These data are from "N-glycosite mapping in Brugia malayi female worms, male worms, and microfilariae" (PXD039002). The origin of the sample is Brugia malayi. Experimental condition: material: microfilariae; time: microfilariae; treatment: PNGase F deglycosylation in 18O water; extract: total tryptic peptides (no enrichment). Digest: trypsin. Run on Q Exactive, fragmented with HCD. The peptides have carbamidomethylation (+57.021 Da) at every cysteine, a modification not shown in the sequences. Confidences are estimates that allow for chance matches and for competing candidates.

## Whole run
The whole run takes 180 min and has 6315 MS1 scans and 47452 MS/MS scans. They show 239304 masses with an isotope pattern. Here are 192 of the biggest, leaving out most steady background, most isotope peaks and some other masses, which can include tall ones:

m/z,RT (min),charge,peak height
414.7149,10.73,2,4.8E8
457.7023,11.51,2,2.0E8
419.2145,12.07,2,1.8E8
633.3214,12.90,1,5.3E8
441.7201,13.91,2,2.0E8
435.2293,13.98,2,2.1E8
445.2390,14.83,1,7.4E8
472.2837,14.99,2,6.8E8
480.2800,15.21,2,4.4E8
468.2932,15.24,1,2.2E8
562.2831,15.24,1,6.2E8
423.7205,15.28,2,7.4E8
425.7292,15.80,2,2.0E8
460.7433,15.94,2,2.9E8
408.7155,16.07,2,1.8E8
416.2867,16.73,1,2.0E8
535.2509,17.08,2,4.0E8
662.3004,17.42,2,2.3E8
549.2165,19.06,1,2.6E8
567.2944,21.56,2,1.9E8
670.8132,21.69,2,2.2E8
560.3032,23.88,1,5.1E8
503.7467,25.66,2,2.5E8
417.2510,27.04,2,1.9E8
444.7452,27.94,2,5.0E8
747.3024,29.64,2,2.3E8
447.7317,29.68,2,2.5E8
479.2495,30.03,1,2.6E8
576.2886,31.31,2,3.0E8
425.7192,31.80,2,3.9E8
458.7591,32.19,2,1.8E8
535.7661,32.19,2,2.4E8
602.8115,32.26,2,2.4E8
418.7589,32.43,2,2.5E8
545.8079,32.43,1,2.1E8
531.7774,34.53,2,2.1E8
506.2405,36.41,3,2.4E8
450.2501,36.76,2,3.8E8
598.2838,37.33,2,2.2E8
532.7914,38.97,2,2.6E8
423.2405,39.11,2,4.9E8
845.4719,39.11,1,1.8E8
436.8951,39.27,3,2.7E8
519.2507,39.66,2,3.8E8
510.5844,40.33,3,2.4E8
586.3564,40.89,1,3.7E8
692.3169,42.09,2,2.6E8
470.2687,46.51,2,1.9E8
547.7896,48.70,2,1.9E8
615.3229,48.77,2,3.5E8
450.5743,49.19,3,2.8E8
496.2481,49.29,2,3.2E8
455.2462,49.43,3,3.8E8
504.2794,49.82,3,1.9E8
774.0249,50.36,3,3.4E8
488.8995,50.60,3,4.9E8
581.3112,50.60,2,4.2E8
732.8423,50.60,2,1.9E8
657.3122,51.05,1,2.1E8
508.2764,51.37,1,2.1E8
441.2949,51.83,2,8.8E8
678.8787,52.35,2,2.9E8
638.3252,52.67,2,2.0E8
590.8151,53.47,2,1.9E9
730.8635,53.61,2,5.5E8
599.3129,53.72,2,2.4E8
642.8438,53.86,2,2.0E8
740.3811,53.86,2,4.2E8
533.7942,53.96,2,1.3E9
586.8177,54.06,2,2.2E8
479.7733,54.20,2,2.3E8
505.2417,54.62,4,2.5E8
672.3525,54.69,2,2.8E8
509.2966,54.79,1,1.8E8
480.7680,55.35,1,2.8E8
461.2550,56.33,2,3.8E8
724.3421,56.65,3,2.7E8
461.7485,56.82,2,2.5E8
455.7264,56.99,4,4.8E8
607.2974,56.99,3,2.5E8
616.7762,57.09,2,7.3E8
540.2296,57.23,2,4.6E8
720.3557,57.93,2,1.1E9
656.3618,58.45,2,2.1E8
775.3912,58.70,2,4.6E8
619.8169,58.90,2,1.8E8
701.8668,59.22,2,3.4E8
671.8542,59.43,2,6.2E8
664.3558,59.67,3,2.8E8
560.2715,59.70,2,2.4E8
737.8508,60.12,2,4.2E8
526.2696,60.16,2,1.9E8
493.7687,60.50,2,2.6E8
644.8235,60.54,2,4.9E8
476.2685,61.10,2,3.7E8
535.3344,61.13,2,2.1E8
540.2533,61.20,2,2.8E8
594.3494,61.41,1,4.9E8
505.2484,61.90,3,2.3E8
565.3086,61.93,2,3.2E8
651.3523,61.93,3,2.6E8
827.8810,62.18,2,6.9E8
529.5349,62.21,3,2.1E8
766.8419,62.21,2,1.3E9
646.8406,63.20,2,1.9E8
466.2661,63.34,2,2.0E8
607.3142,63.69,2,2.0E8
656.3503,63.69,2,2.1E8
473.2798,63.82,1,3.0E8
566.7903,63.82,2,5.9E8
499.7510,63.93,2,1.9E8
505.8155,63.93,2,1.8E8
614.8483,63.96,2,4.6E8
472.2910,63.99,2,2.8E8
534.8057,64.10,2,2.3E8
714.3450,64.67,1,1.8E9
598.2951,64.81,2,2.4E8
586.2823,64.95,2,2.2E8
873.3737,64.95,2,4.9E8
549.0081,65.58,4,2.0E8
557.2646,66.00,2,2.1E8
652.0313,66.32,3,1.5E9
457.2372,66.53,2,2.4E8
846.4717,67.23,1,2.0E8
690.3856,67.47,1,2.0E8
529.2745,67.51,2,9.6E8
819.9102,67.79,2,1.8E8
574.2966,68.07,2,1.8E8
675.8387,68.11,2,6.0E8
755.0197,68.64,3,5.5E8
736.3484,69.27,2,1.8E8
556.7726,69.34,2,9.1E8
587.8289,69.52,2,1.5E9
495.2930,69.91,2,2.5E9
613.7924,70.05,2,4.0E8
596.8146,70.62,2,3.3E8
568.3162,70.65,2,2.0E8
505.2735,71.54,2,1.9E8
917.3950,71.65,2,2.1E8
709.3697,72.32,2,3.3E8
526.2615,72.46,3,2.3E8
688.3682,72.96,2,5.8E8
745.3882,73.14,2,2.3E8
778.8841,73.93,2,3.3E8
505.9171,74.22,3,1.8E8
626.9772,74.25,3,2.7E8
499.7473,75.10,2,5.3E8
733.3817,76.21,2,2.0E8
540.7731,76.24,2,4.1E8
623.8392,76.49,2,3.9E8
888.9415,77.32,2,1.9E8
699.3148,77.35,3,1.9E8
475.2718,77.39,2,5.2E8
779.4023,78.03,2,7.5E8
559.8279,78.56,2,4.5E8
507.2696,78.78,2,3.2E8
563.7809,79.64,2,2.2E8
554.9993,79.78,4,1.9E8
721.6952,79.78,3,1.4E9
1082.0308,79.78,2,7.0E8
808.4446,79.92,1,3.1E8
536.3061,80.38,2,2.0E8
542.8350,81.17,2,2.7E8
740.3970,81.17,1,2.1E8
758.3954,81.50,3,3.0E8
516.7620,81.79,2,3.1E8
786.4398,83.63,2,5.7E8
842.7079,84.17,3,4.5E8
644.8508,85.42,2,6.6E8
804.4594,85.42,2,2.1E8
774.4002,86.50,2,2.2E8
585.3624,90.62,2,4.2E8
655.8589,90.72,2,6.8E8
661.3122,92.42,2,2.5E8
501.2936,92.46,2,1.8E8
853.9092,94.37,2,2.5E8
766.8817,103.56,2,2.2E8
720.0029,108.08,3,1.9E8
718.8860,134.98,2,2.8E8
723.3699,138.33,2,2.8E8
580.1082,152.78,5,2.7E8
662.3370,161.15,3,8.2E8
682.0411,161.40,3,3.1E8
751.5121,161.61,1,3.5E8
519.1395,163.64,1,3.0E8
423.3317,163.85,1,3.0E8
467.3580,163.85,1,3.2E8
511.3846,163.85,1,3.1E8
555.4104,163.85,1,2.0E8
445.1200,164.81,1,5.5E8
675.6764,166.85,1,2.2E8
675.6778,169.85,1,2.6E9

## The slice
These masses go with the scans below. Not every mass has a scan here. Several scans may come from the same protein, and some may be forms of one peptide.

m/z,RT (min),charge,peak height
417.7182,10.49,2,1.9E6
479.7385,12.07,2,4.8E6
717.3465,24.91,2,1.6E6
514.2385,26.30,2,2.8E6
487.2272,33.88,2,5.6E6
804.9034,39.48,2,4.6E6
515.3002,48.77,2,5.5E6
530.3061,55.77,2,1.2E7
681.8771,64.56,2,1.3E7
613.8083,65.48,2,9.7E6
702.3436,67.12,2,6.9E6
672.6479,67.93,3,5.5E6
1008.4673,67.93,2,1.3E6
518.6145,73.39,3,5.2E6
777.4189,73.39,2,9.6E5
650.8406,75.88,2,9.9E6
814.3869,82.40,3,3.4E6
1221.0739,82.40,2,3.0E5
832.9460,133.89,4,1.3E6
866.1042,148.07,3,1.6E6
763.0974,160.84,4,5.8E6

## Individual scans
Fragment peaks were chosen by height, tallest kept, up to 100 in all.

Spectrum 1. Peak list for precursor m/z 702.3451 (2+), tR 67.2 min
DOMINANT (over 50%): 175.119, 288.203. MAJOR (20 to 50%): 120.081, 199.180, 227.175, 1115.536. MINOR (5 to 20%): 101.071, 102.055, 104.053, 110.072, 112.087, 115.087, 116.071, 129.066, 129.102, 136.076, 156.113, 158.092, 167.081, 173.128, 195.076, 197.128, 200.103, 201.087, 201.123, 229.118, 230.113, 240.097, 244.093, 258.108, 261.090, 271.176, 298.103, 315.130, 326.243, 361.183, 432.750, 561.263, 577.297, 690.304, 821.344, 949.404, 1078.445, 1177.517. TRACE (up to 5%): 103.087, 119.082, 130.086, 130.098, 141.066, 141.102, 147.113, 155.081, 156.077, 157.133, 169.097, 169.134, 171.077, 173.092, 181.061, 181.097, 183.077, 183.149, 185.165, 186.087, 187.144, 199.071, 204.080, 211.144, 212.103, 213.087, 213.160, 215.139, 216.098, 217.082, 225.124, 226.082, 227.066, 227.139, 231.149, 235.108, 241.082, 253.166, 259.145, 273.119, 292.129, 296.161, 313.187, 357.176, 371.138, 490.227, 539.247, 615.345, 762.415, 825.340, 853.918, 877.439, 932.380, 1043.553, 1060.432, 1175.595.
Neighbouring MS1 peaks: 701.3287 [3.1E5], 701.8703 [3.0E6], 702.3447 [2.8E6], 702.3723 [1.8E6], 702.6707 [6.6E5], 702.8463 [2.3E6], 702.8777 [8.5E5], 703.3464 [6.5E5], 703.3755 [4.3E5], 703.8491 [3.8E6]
Likeliest peptide: LLVEQMEAEADR - firm
Fragment ions:
mz,ion
101.07,immonium Q
102.06,immonium E
104.05,immonium M
112.09,immonium R-NH3
158.09,y1-NH3+
175.12,y1+
199.18,a2+
227.18,b2+
273.12,y2-NH3+
326.24,b3+
357.18,internal-VEQ
361.18,y3+
490.23,y4+
561.26,y5+
690.30,y6+
821.34,y7+
932.38,y8-NH3+
949.40,y8+
1060.43,y9-H2O+
1078.45,y9+
1177.52,y10+

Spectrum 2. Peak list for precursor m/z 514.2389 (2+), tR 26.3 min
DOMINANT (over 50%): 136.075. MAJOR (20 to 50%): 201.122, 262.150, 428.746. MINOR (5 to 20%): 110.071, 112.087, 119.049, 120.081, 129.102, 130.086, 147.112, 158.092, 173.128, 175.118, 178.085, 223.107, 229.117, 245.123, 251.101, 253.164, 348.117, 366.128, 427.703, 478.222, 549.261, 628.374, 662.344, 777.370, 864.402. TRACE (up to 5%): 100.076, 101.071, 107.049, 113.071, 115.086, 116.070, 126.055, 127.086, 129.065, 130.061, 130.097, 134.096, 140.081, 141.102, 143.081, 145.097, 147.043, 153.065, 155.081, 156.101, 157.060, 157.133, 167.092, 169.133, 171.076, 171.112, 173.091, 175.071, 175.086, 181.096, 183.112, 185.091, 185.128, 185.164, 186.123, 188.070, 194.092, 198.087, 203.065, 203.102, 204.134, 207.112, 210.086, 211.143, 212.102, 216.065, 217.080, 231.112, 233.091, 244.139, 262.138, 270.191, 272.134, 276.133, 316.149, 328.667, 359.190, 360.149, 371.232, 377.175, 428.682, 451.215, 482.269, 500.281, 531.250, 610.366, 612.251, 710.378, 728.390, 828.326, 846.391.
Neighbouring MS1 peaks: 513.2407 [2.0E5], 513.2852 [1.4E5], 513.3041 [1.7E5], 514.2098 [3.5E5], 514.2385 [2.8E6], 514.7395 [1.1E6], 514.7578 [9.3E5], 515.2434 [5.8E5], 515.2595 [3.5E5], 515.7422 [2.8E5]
Likeliest peptide: YSDLATDSR - firm
Fragment ions:
mz,ion
112.09,immonium R-NH3
136.08,immonium Y
145.10,internal-AT-CO
155.08,internal-AT-H2O
157.13,internal-LA-CO
158.09,y1-NH3+
173.09,internal-AT
175.07,internal-SD-CO
175.12,y1+
185.13,internal-LA
201.12,internal-DL-CO
203.07,internal-SD
217.08,internal-TD
223.11,a2+
229.12,internal-DL
233.09,b2-H2O+
244.14,y2-H2O+
245.12,y2-NH3+
251.10,b2+
262.15,y2+
316.15,internal-SDL
348.12,b3-H2O+
360.15,y3-NH3+
366.13,b3+
377.18,y3+
478.22,y4+
531.25,y5-H2O+
549.26,y5+
662.34,y6+
777.37,y7+
846.39,y8-H2O+
864.40,y8+

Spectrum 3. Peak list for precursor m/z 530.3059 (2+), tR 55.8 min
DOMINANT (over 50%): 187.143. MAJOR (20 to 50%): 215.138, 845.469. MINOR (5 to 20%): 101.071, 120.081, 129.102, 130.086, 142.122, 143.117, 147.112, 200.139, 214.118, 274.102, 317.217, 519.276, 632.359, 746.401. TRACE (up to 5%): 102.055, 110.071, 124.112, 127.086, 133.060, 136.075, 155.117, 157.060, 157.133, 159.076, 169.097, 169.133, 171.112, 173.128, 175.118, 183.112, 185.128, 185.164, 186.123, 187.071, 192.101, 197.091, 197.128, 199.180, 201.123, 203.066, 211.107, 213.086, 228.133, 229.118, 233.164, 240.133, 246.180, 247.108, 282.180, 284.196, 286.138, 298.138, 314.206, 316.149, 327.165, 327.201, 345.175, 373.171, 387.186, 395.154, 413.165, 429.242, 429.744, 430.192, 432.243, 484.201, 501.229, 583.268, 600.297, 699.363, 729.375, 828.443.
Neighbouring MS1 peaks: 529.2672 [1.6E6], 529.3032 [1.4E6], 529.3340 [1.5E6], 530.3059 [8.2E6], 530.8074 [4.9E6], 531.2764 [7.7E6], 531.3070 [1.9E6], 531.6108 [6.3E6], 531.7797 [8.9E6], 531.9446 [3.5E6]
Likeliest peptide: TIVNLSDAVK - firm
Fragment ions:
mz,ion
129.10,y1-H2O+
130.09,y1-NH3+
143.12,internal-AV-CO
147.11,y1+
159.08,internal-DA-CO
171.11,internal-AV
173.13,internal-LS-CO
183.11,internal-LS-H2O
186.12,internal-VN-CO
187.07,internal-DA
187.14,a2+
197.13,b2-H2O+
200.14,internal-NL-CO
201.12,internal-LS
203.07,internal-SD
214.12,internal-VN
215.14,b2+
228.13,internal-NL
246.18,y2+
274.10,internal-SDA
286.14,internal-DAV
298.14,internal-LSD-H2O
314.21,b3+
316.15,internal-LSD
317.22,y3+
327.20,internal-IVN
373.17,internal-SDAV
387.19,internal-LSDA
430.19,internal-NLSD
432.24,y4+
519.28,y5+
632.36,y6+
729.38,y7-NH3+
746.40,y7+
828.44,y8-NH3+
845.47,y8+

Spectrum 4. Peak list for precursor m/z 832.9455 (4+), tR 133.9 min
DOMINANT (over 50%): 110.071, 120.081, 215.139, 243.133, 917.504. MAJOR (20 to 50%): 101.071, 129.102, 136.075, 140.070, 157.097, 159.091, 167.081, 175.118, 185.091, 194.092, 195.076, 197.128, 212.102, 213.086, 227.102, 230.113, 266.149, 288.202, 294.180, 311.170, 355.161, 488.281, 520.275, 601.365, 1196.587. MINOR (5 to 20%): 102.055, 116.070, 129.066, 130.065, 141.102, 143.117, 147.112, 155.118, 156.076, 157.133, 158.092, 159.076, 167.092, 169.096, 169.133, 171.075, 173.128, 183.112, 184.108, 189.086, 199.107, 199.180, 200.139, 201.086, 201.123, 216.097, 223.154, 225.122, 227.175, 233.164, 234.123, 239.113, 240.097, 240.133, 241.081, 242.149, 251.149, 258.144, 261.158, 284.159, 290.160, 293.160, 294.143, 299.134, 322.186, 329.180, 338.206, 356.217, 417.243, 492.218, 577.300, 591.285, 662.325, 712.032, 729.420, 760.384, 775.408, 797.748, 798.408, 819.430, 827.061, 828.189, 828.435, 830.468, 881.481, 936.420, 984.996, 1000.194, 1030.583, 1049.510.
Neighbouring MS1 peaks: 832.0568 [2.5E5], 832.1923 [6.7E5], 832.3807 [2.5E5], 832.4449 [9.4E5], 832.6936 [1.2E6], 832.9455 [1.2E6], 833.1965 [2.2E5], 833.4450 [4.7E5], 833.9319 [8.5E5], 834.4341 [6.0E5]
Likeliest peptide: QTVPSVPEQHVAIHLQSTSQQLSTQLAELR selected as M+3 - good
Fragment ions:
mz,ion
101.07,a1+
102.06,immonium E
110.07,immonium H
158.09,y1-NH3+
175.12,y1+
212.10,b2-H2O+
213.09,b2-NH3+
230.11,b2+
266.15,internal-VPS-H2O
284.16,internal-VPS
288.20,y2+
311.17,b3-H2O+
322.19,internal-AIH
329.18,b3+
355.16,internal-PEQ
417.24,y3+
488.28,y4+
492.22,internal-PEQH
591.29,internal-PEQHV
601.37,y5+
662.33,internal-PEQHVA
729.42,y6+
830.47,y7+
917.50,y8+
1030.58,y9+

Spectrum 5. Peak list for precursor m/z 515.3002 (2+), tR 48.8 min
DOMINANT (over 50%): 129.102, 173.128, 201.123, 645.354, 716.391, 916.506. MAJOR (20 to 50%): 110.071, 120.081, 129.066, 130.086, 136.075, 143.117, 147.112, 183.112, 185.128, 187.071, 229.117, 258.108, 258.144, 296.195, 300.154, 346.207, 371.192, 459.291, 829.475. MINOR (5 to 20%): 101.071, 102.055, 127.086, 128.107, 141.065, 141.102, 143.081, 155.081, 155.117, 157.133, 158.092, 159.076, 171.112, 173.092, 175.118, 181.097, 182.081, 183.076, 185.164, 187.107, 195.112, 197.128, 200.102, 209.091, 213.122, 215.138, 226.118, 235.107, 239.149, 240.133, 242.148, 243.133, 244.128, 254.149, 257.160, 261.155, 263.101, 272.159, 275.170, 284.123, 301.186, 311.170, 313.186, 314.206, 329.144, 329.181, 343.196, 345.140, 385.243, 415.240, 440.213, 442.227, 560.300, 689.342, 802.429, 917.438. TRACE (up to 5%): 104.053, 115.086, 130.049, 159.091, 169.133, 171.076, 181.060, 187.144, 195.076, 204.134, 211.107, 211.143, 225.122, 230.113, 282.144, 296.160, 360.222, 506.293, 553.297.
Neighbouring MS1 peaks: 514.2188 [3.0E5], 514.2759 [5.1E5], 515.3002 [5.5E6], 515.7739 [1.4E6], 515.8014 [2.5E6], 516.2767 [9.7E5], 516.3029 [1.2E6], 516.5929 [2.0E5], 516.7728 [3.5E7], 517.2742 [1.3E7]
Likeliest peptide: ISIAGEIAQK - firm
Fragment ions:
mz,ion
101.07,immonium Q
102.06,immonium E
129.07,internal-AG
129.10,y1-H2O+
130.09,y1-NH3+
147.11,y1+
157.13,internal-IA-CO
159.08,internal-GE-CO
173.13,a2+
183.11,b2-H2O+
185.13,internal-IA
187.07,internal-GE
200.10,internal-AQ
201.12,b2+
215.14,internal-EI-CO
225.12,internal-EI-H2O
242.15,internal-IAG
243.13,internal-EI
254.15,internal-SIA-H2O
257.16,y2-H2O+
258.11,internal-AGE
258.14,y2-NH3+
272.16,internal-SIA
275.17,y2+
282.14,internal-GEI-H2O
296.20,b3-H2O+
300.15,internal-GEI
313.19,internal-IAQ
314.21,b3+
329.18,y3-NH3+
346.21,y3+
371.19,internal-IAGE
385.24,b4+
415.24,y8++
442.23,internal-EIAQ
459.29,y4+
506.29,precursor-H2O++
553.30,b6-H2O+
645.35,y6+
716.39,y7+
829.48,y8+
916.51,y9+

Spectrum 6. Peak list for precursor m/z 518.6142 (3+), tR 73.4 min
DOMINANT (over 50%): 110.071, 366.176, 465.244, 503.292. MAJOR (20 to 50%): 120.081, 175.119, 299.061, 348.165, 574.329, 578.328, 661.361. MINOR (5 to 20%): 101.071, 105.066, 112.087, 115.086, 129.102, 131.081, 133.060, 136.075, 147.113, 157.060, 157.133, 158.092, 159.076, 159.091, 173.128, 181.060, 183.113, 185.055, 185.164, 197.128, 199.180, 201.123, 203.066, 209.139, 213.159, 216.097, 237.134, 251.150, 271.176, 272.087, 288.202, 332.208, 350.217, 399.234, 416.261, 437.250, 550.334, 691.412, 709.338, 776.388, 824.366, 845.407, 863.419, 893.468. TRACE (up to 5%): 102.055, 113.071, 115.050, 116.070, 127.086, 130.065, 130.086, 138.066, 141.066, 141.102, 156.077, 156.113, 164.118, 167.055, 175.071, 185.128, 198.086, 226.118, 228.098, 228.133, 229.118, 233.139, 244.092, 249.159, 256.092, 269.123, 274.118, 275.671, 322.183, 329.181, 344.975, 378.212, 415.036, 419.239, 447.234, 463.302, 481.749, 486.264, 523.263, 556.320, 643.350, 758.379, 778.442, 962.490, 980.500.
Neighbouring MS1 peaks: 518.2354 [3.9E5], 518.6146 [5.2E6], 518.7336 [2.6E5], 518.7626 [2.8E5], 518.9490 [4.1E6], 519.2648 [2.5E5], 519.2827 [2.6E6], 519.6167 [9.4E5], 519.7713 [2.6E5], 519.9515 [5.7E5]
Likeliest peptide: DLHVILSDSASQLR - firm
Fragment ions:
mz,ion
101.07,immonium Q
110.07,immonium H
112.09,immonium R-NH3
131.08,internal-SA-CO
141.07,internal-SA-H2O
158.09,y1-NH3+
159.08,internal-SA
175.07,internal-SD-CO
175.12,y1+
185.06,internal-SD-H2O
185.16,internal-VI-CO
198.09,internal-SQ-H2O
201.12,a2+
203.07,internal-SD
209.14,internal-HV-CO
213.16,internal-VI
216.10,internal-SQ
229.12,b2+
237.13,internal-HV
251.15,internal-LH
271.18,y2-NH3+
288.20,y2+
322.18,y6-H2O++
329.18,internal-SQL
348.17,b3-H2O+
350.22,internal-LHV
366.18,b3+
399.23,y3-NH3+
416.26,y3+
437.25,a4+
447.23,b8++
463.30,internal-LHVI
465.24,b4+
481.75,b9-H2O++
486.26,y4-NH3+
503.29,y4+
550.33,a5+
556.32,y5-H2O+
574.33,y5+
578.33,b5+
643.35,y6-H2O+
661.36,y6+
691.41,b6+
758.38,y7-H2O+
776.39,y7+
778.44,b7+
845.41,y8-H2O+
863.42,y8+
893.47,b8+
962.49,b9-H2O+
980.50,b9+

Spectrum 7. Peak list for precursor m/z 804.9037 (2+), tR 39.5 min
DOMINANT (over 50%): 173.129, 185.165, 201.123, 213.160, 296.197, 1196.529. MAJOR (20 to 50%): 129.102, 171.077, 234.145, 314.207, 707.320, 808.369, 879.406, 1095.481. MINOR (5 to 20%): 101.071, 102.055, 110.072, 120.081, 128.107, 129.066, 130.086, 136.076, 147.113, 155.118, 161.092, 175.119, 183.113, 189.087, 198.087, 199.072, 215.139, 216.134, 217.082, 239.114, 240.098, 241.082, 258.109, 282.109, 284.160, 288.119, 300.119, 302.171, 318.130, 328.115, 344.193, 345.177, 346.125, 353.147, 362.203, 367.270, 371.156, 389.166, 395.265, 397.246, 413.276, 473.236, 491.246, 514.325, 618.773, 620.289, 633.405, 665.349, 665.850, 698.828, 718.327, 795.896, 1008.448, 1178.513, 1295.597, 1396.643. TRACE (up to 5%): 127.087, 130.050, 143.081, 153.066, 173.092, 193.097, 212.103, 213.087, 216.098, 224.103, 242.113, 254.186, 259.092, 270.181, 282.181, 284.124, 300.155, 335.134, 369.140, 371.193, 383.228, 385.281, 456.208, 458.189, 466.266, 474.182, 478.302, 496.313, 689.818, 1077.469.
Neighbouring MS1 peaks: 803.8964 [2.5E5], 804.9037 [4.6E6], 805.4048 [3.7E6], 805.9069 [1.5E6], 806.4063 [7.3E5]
Likeliest peptide: LVTVTSEATSEEQSK - firm
Fragment ions:
mz,ion
101.07,immonium Q
102.06,immonium E
129.10,y1-H2O+
130.09,y1-NH3+
147.11,y1+
161.09,internal-TS-CO
171.08,internal-TS-H2O
173.09,internal-AT
173.13,internal-VT-CO
183.11,internal-VT-H2O
185.17,a2+
189.09,internal-TS
198.09,internal-QS-H2O
199.07,internal-SE-H2O
201.12,internal-VT
213.16,b2+
216.10,internal-QS
216.13,y2-H2O+
217.08,internal-SE
234.15,y2+
240.10,internal-EQ-H2O
241.08,internal-EE-H2O
258.11,internal-EQ
259.09,internal-EE
284.16,internal-TVT-H2O
288.12,internal-SEA
296.20,b3-H2O+
300.12,internal-TSE-H2O
302.17,internal-TVT
314.21,b3+
318.13,internal-TSE
328.12,internal-SEE-H2O
344.19,y3-H2O+
345.18,y3-NH3+
346.13,internal-SEE
362.20,y3+
385.28,a4+
389.17,internal-TSEA
395.27,b4-H2O+
413.28,b4+
473.24,y4-H2O+
474.18,internal-SEEQ
491.25,y4+
496.31,b5-H2O+
514.33,b5+
620.29,y5+
689.82,y13-H2O++
698.83,y13++
707.32,y6+
795.90,precursor-H2O++
808.37,y7+
879.41,y8+
1008.45,y9+
1077.47,y10-H2O+
1095.48,y10+
1178.51,y11-H2O+
1196.53,y11+
1295.60,y12+
1396.64,y13+

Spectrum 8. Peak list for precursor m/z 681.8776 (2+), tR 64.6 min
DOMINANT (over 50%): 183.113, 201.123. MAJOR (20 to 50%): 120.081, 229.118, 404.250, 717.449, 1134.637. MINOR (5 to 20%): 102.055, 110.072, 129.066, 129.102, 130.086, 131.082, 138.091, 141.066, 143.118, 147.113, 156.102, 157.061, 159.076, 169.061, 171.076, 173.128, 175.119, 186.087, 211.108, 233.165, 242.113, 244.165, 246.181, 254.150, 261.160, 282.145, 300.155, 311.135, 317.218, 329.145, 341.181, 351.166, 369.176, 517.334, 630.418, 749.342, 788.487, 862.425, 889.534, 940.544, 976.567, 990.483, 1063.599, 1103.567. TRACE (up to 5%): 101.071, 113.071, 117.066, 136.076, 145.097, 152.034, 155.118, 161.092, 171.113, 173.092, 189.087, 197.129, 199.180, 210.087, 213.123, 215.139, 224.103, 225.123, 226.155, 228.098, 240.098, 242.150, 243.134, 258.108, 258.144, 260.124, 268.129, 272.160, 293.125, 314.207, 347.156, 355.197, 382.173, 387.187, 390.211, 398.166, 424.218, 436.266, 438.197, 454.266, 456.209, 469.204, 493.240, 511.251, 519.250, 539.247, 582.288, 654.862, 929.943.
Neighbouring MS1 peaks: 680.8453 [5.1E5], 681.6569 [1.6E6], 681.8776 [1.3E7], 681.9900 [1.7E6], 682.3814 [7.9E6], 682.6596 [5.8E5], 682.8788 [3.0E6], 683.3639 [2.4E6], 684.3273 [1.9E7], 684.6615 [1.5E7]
Likeliest peptide: EVASSTASLISAVK - firm
Fragment ions:
mz,ion
102.06,a1+
129.10,y1-H2O+
130.09,y1-NH3+
131.08,internal-AS-CO
141.07,internal-AS-H2O
143.12,internal-VA-CO
145.10,internal-TA-CO
147.11,y1+
159.08,internal-AS
161.09,internal-ST-CO
171.08,internal-ST-H2O
171.11,internal-VA
173.09,internal-TA
189.09,internal-ST
201.12,a2+
211.11,b2-H2O+
229.12,b2+
242.11,internal-STA-H2O
246.18,y2+
258.14,internal-VAS
260.12,internal-STA
272.16,a3+
282.15,b3-H2O+
300.16,b3+
314.21,internal-SLI
317.22,y3+
347.16,internal-ASST
369.18,b4-H2O+
387.19,b4+
404.25,y4+
436.27,y9-H2O++
456.21,b5-H2O+
517.33,y5+
630.42,y6+
717.45,y7+
788.49,y8+
889.53,y9+
976.57,y10+
1063.60,y11+
1134.64,y12+

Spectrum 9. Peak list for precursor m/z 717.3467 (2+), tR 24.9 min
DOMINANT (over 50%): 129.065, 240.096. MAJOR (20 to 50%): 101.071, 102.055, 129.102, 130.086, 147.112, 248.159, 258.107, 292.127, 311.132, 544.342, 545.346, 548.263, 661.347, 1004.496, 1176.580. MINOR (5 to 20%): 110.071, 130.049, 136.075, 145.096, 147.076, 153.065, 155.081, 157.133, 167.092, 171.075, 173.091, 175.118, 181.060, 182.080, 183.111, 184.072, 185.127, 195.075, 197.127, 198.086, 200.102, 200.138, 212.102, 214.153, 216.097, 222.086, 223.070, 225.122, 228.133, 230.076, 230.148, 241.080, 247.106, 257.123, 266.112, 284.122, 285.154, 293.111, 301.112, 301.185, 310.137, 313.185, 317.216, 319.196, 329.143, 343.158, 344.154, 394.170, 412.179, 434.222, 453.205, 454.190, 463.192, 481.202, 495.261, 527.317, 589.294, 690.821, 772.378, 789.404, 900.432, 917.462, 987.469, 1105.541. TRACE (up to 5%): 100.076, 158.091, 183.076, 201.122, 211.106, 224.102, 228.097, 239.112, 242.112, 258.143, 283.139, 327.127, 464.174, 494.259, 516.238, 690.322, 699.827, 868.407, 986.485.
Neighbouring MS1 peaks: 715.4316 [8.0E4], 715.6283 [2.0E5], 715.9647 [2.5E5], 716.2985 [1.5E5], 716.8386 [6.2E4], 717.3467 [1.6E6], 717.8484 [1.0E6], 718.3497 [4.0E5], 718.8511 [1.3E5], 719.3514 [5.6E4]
Likeliest peptide: EQATSQQLNDATK - firm
Fragment ions:
mz,ion
101.07,immonium Q
102.06,a1+
129.10,y1-H2O+
130.09,y1-NH3+
145.10,internal-AT-CO
147.11,y1+
155.08,internal-AT-H2O
173.09,internal-AT
198.09,internal-SQ-H2O
200.10,internal-QA
200.14,internal-LN-CO
216.10,internal-SQ
228.13,internal-LN
230.08,internal-ND
230.15,y2-H2O+
240.10,b2-H2O+
241.08,b2-NH3+
248.16,y2+
257.12,internal-QQ
258.11,b2+
301.11,internal-NDA
301.19,y3-H2O+
311.13,b3-H2O+
319.20,y3+
329.14,b3+
343.16,internal-LND
344.15,internal-SQQ
412.18,b4-H2O+
434.22,y4+
548.26,y5+
661.35,y6+
772.38,y7-NH3+
789.40,y7+
868.41,b8-H2O+
900.43,y8-NH3+
917.46,y8+
986.49,y9-H2O+
987.47,y9-NH3+
1004.50,y9+
1105.54,y10+
1176.58,y11+

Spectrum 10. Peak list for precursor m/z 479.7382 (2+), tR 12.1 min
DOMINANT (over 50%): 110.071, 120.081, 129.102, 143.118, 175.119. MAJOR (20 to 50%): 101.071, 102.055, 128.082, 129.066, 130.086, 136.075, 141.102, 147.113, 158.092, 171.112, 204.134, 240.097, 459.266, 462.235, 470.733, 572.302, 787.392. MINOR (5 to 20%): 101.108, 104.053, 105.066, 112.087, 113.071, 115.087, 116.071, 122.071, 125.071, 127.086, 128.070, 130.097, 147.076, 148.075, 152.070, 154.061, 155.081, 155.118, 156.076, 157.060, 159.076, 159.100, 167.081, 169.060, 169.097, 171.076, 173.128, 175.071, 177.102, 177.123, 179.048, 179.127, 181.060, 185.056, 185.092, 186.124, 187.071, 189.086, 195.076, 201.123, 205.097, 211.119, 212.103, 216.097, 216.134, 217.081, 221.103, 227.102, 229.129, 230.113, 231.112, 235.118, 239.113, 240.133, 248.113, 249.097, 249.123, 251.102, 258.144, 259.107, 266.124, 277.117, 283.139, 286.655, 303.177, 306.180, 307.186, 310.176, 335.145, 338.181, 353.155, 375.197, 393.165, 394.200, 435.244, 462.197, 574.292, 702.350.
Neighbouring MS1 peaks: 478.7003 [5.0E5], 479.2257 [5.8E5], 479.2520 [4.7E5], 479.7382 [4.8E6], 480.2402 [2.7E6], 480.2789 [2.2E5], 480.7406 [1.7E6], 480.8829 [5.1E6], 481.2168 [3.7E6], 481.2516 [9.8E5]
Likeliest peptide: QQQDGVQR - good
Fragment ions:
mz,ion
101.07,a1+
112.09,immonium R-NH3
158.09,y1-NH3+
175.12,y1+
229.13,a2+
239.11,b2-H2O+
240.10,b2-NH3+
303.18,y2+
459.27,y4+
470.73,precursor-H2O++
574.29,y5+
702.35,y6+

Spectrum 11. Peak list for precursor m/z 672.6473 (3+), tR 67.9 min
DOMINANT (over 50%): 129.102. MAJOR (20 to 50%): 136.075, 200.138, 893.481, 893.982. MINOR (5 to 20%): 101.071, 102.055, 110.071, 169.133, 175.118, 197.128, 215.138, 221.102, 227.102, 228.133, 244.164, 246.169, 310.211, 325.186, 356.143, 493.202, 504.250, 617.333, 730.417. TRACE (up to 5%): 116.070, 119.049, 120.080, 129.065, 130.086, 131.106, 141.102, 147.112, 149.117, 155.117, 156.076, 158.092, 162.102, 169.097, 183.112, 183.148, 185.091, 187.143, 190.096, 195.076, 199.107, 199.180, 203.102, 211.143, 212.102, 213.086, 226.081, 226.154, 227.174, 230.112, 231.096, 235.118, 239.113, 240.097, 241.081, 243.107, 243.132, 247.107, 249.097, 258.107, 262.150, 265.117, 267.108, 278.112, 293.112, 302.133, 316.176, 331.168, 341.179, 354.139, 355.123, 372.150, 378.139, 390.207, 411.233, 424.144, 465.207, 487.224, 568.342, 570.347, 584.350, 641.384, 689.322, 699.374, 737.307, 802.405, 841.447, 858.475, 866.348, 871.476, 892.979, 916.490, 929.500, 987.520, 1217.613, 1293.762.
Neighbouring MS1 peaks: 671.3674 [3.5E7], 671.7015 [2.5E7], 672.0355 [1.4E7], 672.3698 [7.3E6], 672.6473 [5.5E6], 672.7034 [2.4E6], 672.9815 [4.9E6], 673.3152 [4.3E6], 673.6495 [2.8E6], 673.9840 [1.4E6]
Likeliest peptide: TTQENYEYEQILNQSR - firm
Fragment ions:
mz,ion
101.07,immonium Q
102.06,immonium E
136.08,immonium Y
158.09,y1-NH3+
175.12,y1+
185.09,b2-H2O+
203.10,b2+
262.15,y2+
390.21,y3+
487.22,y4-NH3+
504.25,y4+
617.33,y5+
730.42,y6+
737.31,b6+
841.45,y7-NH3+
858.48,y7+
866.35,b7+
987.52,y8+

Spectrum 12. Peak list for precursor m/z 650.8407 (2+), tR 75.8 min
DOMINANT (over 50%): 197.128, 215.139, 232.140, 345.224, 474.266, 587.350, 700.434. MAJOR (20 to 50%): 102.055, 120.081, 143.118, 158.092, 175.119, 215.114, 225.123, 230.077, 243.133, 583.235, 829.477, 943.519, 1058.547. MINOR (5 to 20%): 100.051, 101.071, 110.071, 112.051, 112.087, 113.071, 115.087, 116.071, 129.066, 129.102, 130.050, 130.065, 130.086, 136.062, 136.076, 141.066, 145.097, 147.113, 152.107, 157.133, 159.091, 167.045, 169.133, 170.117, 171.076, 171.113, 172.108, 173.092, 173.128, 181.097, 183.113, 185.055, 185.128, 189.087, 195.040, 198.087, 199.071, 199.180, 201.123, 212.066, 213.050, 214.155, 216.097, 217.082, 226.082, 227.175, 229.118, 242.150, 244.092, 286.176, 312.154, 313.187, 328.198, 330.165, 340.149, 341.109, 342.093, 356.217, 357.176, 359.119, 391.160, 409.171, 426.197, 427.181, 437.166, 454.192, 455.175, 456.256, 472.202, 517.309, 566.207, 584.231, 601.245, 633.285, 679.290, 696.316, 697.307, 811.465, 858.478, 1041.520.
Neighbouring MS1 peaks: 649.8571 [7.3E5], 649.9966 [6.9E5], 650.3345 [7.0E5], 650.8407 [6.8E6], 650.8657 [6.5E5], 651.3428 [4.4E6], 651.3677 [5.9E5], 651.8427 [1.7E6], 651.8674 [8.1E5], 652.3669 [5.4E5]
Likeliest peptide: ELDNELIEIGR - firm
Fragment ions:
mz,ion
102.06,a1+
112.09,immonium R-NH3
143.12,internal-IG-CO
158.09,y1-NH3+
171.11,internal-IG
175.12,y1+
199.18,internal-LI-CO
201.12,internal-LD-CO
215.11,y2-NH3+
215.14,a2+
216.10,internal-NE-CO
225.12,b2-H2O+
226.08,internal-NE-H2O
227.18,internal-LI
229.12,internal-LD
230.08,internal-DN
232.14,y2+
243.13,b2+
244.09,internal-NE
328.20,y3-NH3+
330.17,a3+
340.15,b3-H2O+
341.11,internal-DNE-H2O
345.22,y3+
356.22,internal-ELI
357.18,internal-NEL
359.12,internal-DNE
454.19,b4-H2O+
455.18,b4-NH3+
456.26,y4-H2O+
472.20,b4+
474.27,y4+
583.24,b5-H2O+
587.35,y5+
601.25,b5+
696.32,b6-H2O+
697.31,b6-NH3+
700.43,y6+
811.47,y7-H2O+
829.48,y7+
943.52,y8+
1041.52,y9-NH3+
1058.55,y9+

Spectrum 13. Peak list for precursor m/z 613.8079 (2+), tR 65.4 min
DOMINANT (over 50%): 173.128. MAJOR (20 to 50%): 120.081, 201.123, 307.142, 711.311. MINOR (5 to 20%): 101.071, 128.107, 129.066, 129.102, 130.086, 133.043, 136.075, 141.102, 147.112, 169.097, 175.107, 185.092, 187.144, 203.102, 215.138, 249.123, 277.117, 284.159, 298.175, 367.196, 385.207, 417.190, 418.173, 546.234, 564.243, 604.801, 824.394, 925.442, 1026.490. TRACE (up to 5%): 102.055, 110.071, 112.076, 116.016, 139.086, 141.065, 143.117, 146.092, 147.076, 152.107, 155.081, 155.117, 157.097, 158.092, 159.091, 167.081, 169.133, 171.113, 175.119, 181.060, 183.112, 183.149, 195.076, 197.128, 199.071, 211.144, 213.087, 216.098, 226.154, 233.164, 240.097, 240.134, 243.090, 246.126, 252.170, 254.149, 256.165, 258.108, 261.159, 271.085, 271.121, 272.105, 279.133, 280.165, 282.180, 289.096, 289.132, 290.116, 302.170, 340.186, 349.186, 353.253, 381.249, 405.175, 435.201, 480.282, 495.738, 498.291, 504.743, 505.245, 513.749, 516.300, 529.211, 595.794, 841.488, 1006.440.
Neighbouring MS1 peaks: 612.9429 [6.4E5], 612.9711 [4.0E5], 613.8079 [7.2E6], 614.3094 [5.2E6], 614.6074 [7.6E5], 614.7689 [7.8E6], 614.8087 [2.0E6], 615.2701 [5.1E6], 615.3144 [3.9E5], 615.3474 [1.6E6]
Likeliest peptide: SLTTIFEQCK - firm
Fragment ions:
mz,ion
101.07,immonium Q
102.06,immonium E
120.08,immonium F
129.10,y1-H2O+
130.09,y1-NH3+
133.04,immonium C(cam)
147.11,y1+
173.13,a2+
175.11,internal-TT-CO
183.11,b2-H2O+
185.09,internal-TT-H2O
187.14,internal-LT-CO
197.13,internal-LT-H2O
201.12,b2+
203.10,internal-TT
215.14,internal-LT
233.16,internal-IF-CO
240.10,internal-EQ-H2O
249.12,internal-FE-CO
258.11,internal-EQ
261.16,internal-IF
277.12,internal-FE
284.16,b3-H2O+
289.10,internal-QC
289.13,y2-H2O+
290.12,y2-NH3+
302.17,b3+
307.14,y2+
385.21,b4-H2O+
405.18,internal-FEQ
417.19,y3-H2O+
418.17,y3-NH3+
435.20,y3+
498.29,b5-H2O+
504.74,y8-H2O++
505.25,y8-H2O++ isotope
513.75,y8++
516.30,b5+
546.23,y4-H2O+
564.24,y4+
604.80,precursor-H2O++
711.31,y5+
824.39,y6+
925.44,y7+
1026.49,y8+

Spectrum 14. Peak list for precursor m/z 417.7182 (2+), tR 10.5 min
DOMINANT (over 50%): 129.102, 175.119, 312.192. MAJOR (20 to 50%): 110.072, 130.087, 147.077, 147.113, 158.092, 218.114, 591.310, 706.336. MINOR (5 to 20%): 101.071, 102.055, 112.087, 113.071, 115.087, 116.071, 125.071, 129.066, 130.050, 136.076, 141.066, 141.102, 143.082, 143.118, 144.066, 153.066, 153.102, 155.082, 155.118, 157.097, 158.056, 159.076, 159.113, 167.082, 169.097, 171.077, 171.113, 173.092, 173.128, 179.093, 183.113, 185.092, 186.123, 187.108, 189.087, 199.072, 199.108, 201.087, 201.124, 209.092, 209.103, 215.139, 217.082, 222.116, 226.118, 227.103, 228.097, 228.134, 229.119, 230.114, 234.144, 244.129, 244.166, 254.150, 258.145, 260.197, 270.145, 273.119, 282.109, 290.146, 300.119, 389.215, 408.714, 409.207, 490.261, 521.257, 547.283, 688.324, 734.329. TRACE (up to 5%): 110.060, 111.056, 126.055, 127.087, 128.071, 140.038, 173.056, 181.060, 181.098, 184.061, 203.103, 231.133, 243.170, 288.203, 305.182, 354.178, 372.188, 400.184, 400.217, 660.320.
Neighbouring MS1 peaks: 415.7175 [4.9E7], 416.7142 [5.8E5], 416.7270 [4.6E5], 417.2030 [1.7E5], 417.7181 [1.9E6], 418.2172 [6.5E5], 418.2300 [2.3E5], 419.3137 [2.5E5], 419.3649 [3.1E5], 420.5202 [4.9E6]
Likeliest peptide: KDTTVDR - firm
Fragment ions:
mz,ion
112.09,immonium R-NH3
158.09,y1-NH3+
175.12,y1+
226.12,b2-H2O+
227.10,b2-NH3+
244.13,b2+
273.12,y2-NH3+
290.15,y2+
372.19,y3-NH3+
389.22,y3+
408.71,precursor-H2O++
409.21,precursor-NH3++
490.26,y4+
591.31,y5+
660.32,b6+
688.32,y6-H2O+
706.34,y6+

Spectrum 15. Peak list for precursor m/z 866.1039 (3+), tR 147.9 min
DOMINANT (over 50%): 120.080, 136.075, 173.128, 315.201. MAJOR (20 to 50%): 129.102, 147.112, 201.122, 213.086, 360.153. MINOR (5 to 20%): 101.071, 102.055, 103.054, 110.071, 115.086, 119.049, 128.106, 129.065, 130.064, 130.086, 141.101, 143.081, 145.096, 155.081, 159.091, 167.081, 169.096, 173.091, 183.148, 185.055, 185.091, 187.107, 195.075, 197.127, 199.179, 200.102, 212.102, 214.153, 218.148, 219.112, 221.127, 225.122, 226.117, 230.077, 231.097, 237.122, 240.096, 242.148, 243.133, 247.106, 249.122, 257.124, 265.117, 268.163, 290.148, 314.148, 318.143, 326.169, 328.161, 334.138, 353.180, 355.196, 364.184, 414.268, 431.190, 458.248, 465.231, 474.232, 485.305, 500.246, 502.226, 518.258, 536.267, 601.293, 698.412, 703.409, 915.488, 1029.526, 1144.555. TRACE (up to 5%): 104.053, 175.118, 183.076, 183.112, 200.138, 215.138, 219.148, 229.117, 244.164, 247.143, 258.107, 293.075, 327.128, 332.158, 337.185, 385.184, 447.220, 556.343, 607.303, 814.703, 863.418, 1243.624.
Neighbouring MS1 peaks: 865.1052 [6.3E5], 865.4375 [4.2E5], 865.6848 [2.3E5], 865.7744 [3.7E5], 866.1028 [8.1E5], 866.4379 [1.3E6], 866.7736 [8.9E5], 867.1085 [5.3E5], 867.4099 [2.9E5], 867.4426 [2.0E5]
Likeliest peptide: SLYTAAQQLETFVDNPDFAAVPAK - firm
Fragment ions:
mz,ion
101.07,immonium Q
102.06,immonium E
115.09,internal-AA-CO
120.08,immonium F
129.10,y1-H2O+
130.09,y1-NH3+
136.08,immonium Y
141.10,internal-PA-CO
143.08,internal-AA
145.10,internal-TA-CO
147.11,y1+
155.08,internal-TA-H2O
169.10,internal-PA
173.09,internal-TA
173.13,a2+
183.11,b2-H2O+
185.09,internal-PD-CO
197.13,internal-VP
200.10,internal-AQ
200.14,y2-H2O+
201.12,b2+
212.10,internal-NP
213.09,internal-PD
214.15,internal-QL-CO
215.14,internal-LE-CO
218.15,y2+
219.11,internal-FA
219.15,internal-FV-CO
221.13,internal-TF-CO
225.12,internal-LE-H2O
230.08,internal-DN
231.10,internal-ET
237.12,internal-YT-CO
242.15,internal-QL
243.13,internal-LE
247.11,internal-YT-H2O
247.14,internal-FV
249.12,internal-TF
257.12,internal-QQ
265.12,internal-YT
268.16,internal-AVP
290.15,internal-FAA
315.20,y3+
327.13,internal-DNP
328.16,internal-AQQ
334.14,internal-DFA
360.15,internal-PDF
364.18,b3+
414.27,y4+
431.19,internal-PDFA
447.22,b4-H2O+
458.25,y9++
465.23,b4+
485.31,y5+
502.23,internal-PDFAA
518.26,b5-H2O+
536.27,b5+
556.34,y6+
601.29,internal-PDFAAV
607.30,b6+
703.41,y7+
863.42,b8+
915.49,y9+
1029.53,y10+
1144.56,y11+
1243.62,y12+

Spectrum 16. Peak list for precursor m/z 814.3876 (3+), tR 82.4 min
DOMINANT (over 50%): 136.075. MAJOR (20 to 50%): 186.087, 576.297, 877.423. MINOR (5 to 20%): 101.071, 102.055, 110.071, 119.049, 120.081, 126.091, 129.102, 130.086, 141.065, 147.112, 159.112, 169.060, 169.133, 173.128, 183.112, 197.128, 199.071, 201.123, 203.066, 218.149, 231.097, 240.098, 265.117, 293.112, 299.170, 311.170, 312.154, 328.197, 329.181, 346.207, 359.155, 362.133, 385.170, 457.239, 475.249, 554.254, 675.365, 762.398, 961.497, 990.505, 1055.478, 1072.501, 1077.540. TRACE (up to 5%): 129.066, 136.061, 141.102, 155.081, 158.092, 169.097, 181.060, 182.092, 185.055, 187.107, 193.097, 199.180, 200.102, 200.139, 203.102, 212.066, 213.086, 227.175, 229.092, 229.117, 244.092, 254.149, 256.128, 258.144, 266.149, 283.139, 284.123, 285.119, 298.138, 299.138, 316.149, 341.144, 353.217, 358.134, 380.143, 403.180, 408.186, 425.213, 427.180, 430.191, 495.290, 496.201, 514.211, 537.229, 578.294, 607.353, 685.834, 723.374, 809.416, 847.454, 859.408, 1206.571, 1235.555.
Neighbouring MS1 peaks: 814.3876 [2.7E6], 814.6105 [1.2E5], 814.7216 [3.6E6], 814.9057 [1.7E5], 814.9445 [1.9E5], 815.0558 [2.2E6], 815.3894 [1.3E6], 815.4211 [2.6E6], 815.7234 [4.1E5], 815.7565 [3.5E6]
Likeliest peptide: ANLPVNNEGYYESLDSVTEQAK - firm
Fragment ions:
mz,ion
101.07,immonium Q
102.06,immonium E
129.10,y1-H2O+
130.09,y1-NH3+
136.08,immonium Y
147.11,y1+
158.09,a2+
159.11,internal-SV-CO
169.06,b2-NH3+
169.10,internal-SV-H2O
169.13,internal-PV-CO
185.06,internal-DS-H2O
186.09,b2+
187.11,internal-SV
197.13,internal-PV
200.10,internal-QA
200.14,y2-H2O+
201.12,y2-NH3+
203.07,internal-DS
203.10,internal-TE-CO
213.09,internal-TE-H2O
218.15,y2+
229.09,internal-NN
229.12,internal-LD
231.10,internal-TE
244.09,internal-NE
265.12,internal-YE-CO
293.11,internal-YE
298.14,internal-SLD-H2O
299.17,b3+
311.17,internal-PVN
316.15,internal-SLD
328.20,y3-H2O+
329.18,y3-NH3+
341.14,internal-TEQ-H2O
346.21,y3+
358.13,internal-NNE
359.16,internal-TEQ
362.13,internal-YES-H2O
380.14,internal-YES
403.18,internal-SLDS
425.21,internal-PVNN
430.19,internal-TEQA
457.24,y4-H2O+
475.25,y4+
495.29,b5+
554.25,internal-PVNNE
576.30,y5+
675.37,y6+
723.37,b7+
762.40,y7+
859.41,y8-H2O+
877.42,y8+
990.51,y9+
1055.48,b10-NH3+
1072.50,b10+
1077.54,y10+
1206.57,y11+
1235.56,b11+

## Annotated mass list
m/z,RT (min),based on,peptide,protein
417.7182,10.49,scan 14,KDTTVDR,bma-tln-1
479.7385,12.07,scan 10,QQQDGVQR,bma-tln-1
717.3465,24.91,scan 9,EQATSQQLNDATK,bma-tln-1
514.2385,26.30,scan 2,YSDLATDSR,bma-tln-1
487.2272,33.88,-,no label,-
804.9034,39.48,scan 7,LVTVTSEATSEEQSK,bma-tln-1
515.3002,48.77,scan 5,ISIAGEIAQK,bma-tln-1
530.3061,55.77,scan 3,TIVNLSDAVK,bma-tln-1
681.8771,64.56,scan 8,EVASSTASLISAVK,bma-tln-1
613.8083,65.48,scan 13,SLTTIFEQCK,bma-tln-1
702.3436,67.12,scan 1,LLVEQMEAEADR,bma-tln-1
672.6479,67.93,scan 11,TTQENYEYEQILNQSR,bma-tln-1
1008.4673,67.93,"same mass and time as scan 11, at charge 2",TTQENYEYEQILNQSR,bma-tln-1
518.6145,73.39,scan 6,DLHVILSDSASQLR,bma-tln-1
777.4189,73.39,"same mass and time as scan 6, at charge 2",DLHVILSDSASQLR,bma-tln-1
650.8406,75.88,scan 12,ELDNELIEIGR,bma-tln-1
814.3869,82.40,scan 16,ANLPVNNEGYYESLDSVTEQAK,bma-tln-1
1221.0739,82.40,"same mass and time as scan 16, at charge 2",ANLPVNNEGYYESLDSVTEQAK,bma-tln-1
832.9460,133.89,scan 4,QTVPSVPEQHVAIHLQSTSQQLSTQLAELR selected as M+3,bma-tln-1
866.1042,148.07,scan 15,SLYTAAQQLETFVDNPDFAAVPAK,bma-tln-1
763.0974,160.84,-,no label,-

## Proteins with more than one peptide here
- Scans 1, 2, 3, 4, 5, 6, 7, 8, 9, 10, 11, 12, 13, 14, 15 and 16: 16 peptides of BMA-TLN-1, isoform a (bma-tln-1, A0A0J9Y905). These scans cover residues 826-841, 866-877, 926-940, 1037-1066, 1090-1100, 1174-1180, 1201-1213, 1300-1307, 1389-1410, 1540-1553, 1573-1606, 1765-1774, 1798-1811, 1897-1905 and 2059-2068 of its 2542 residues.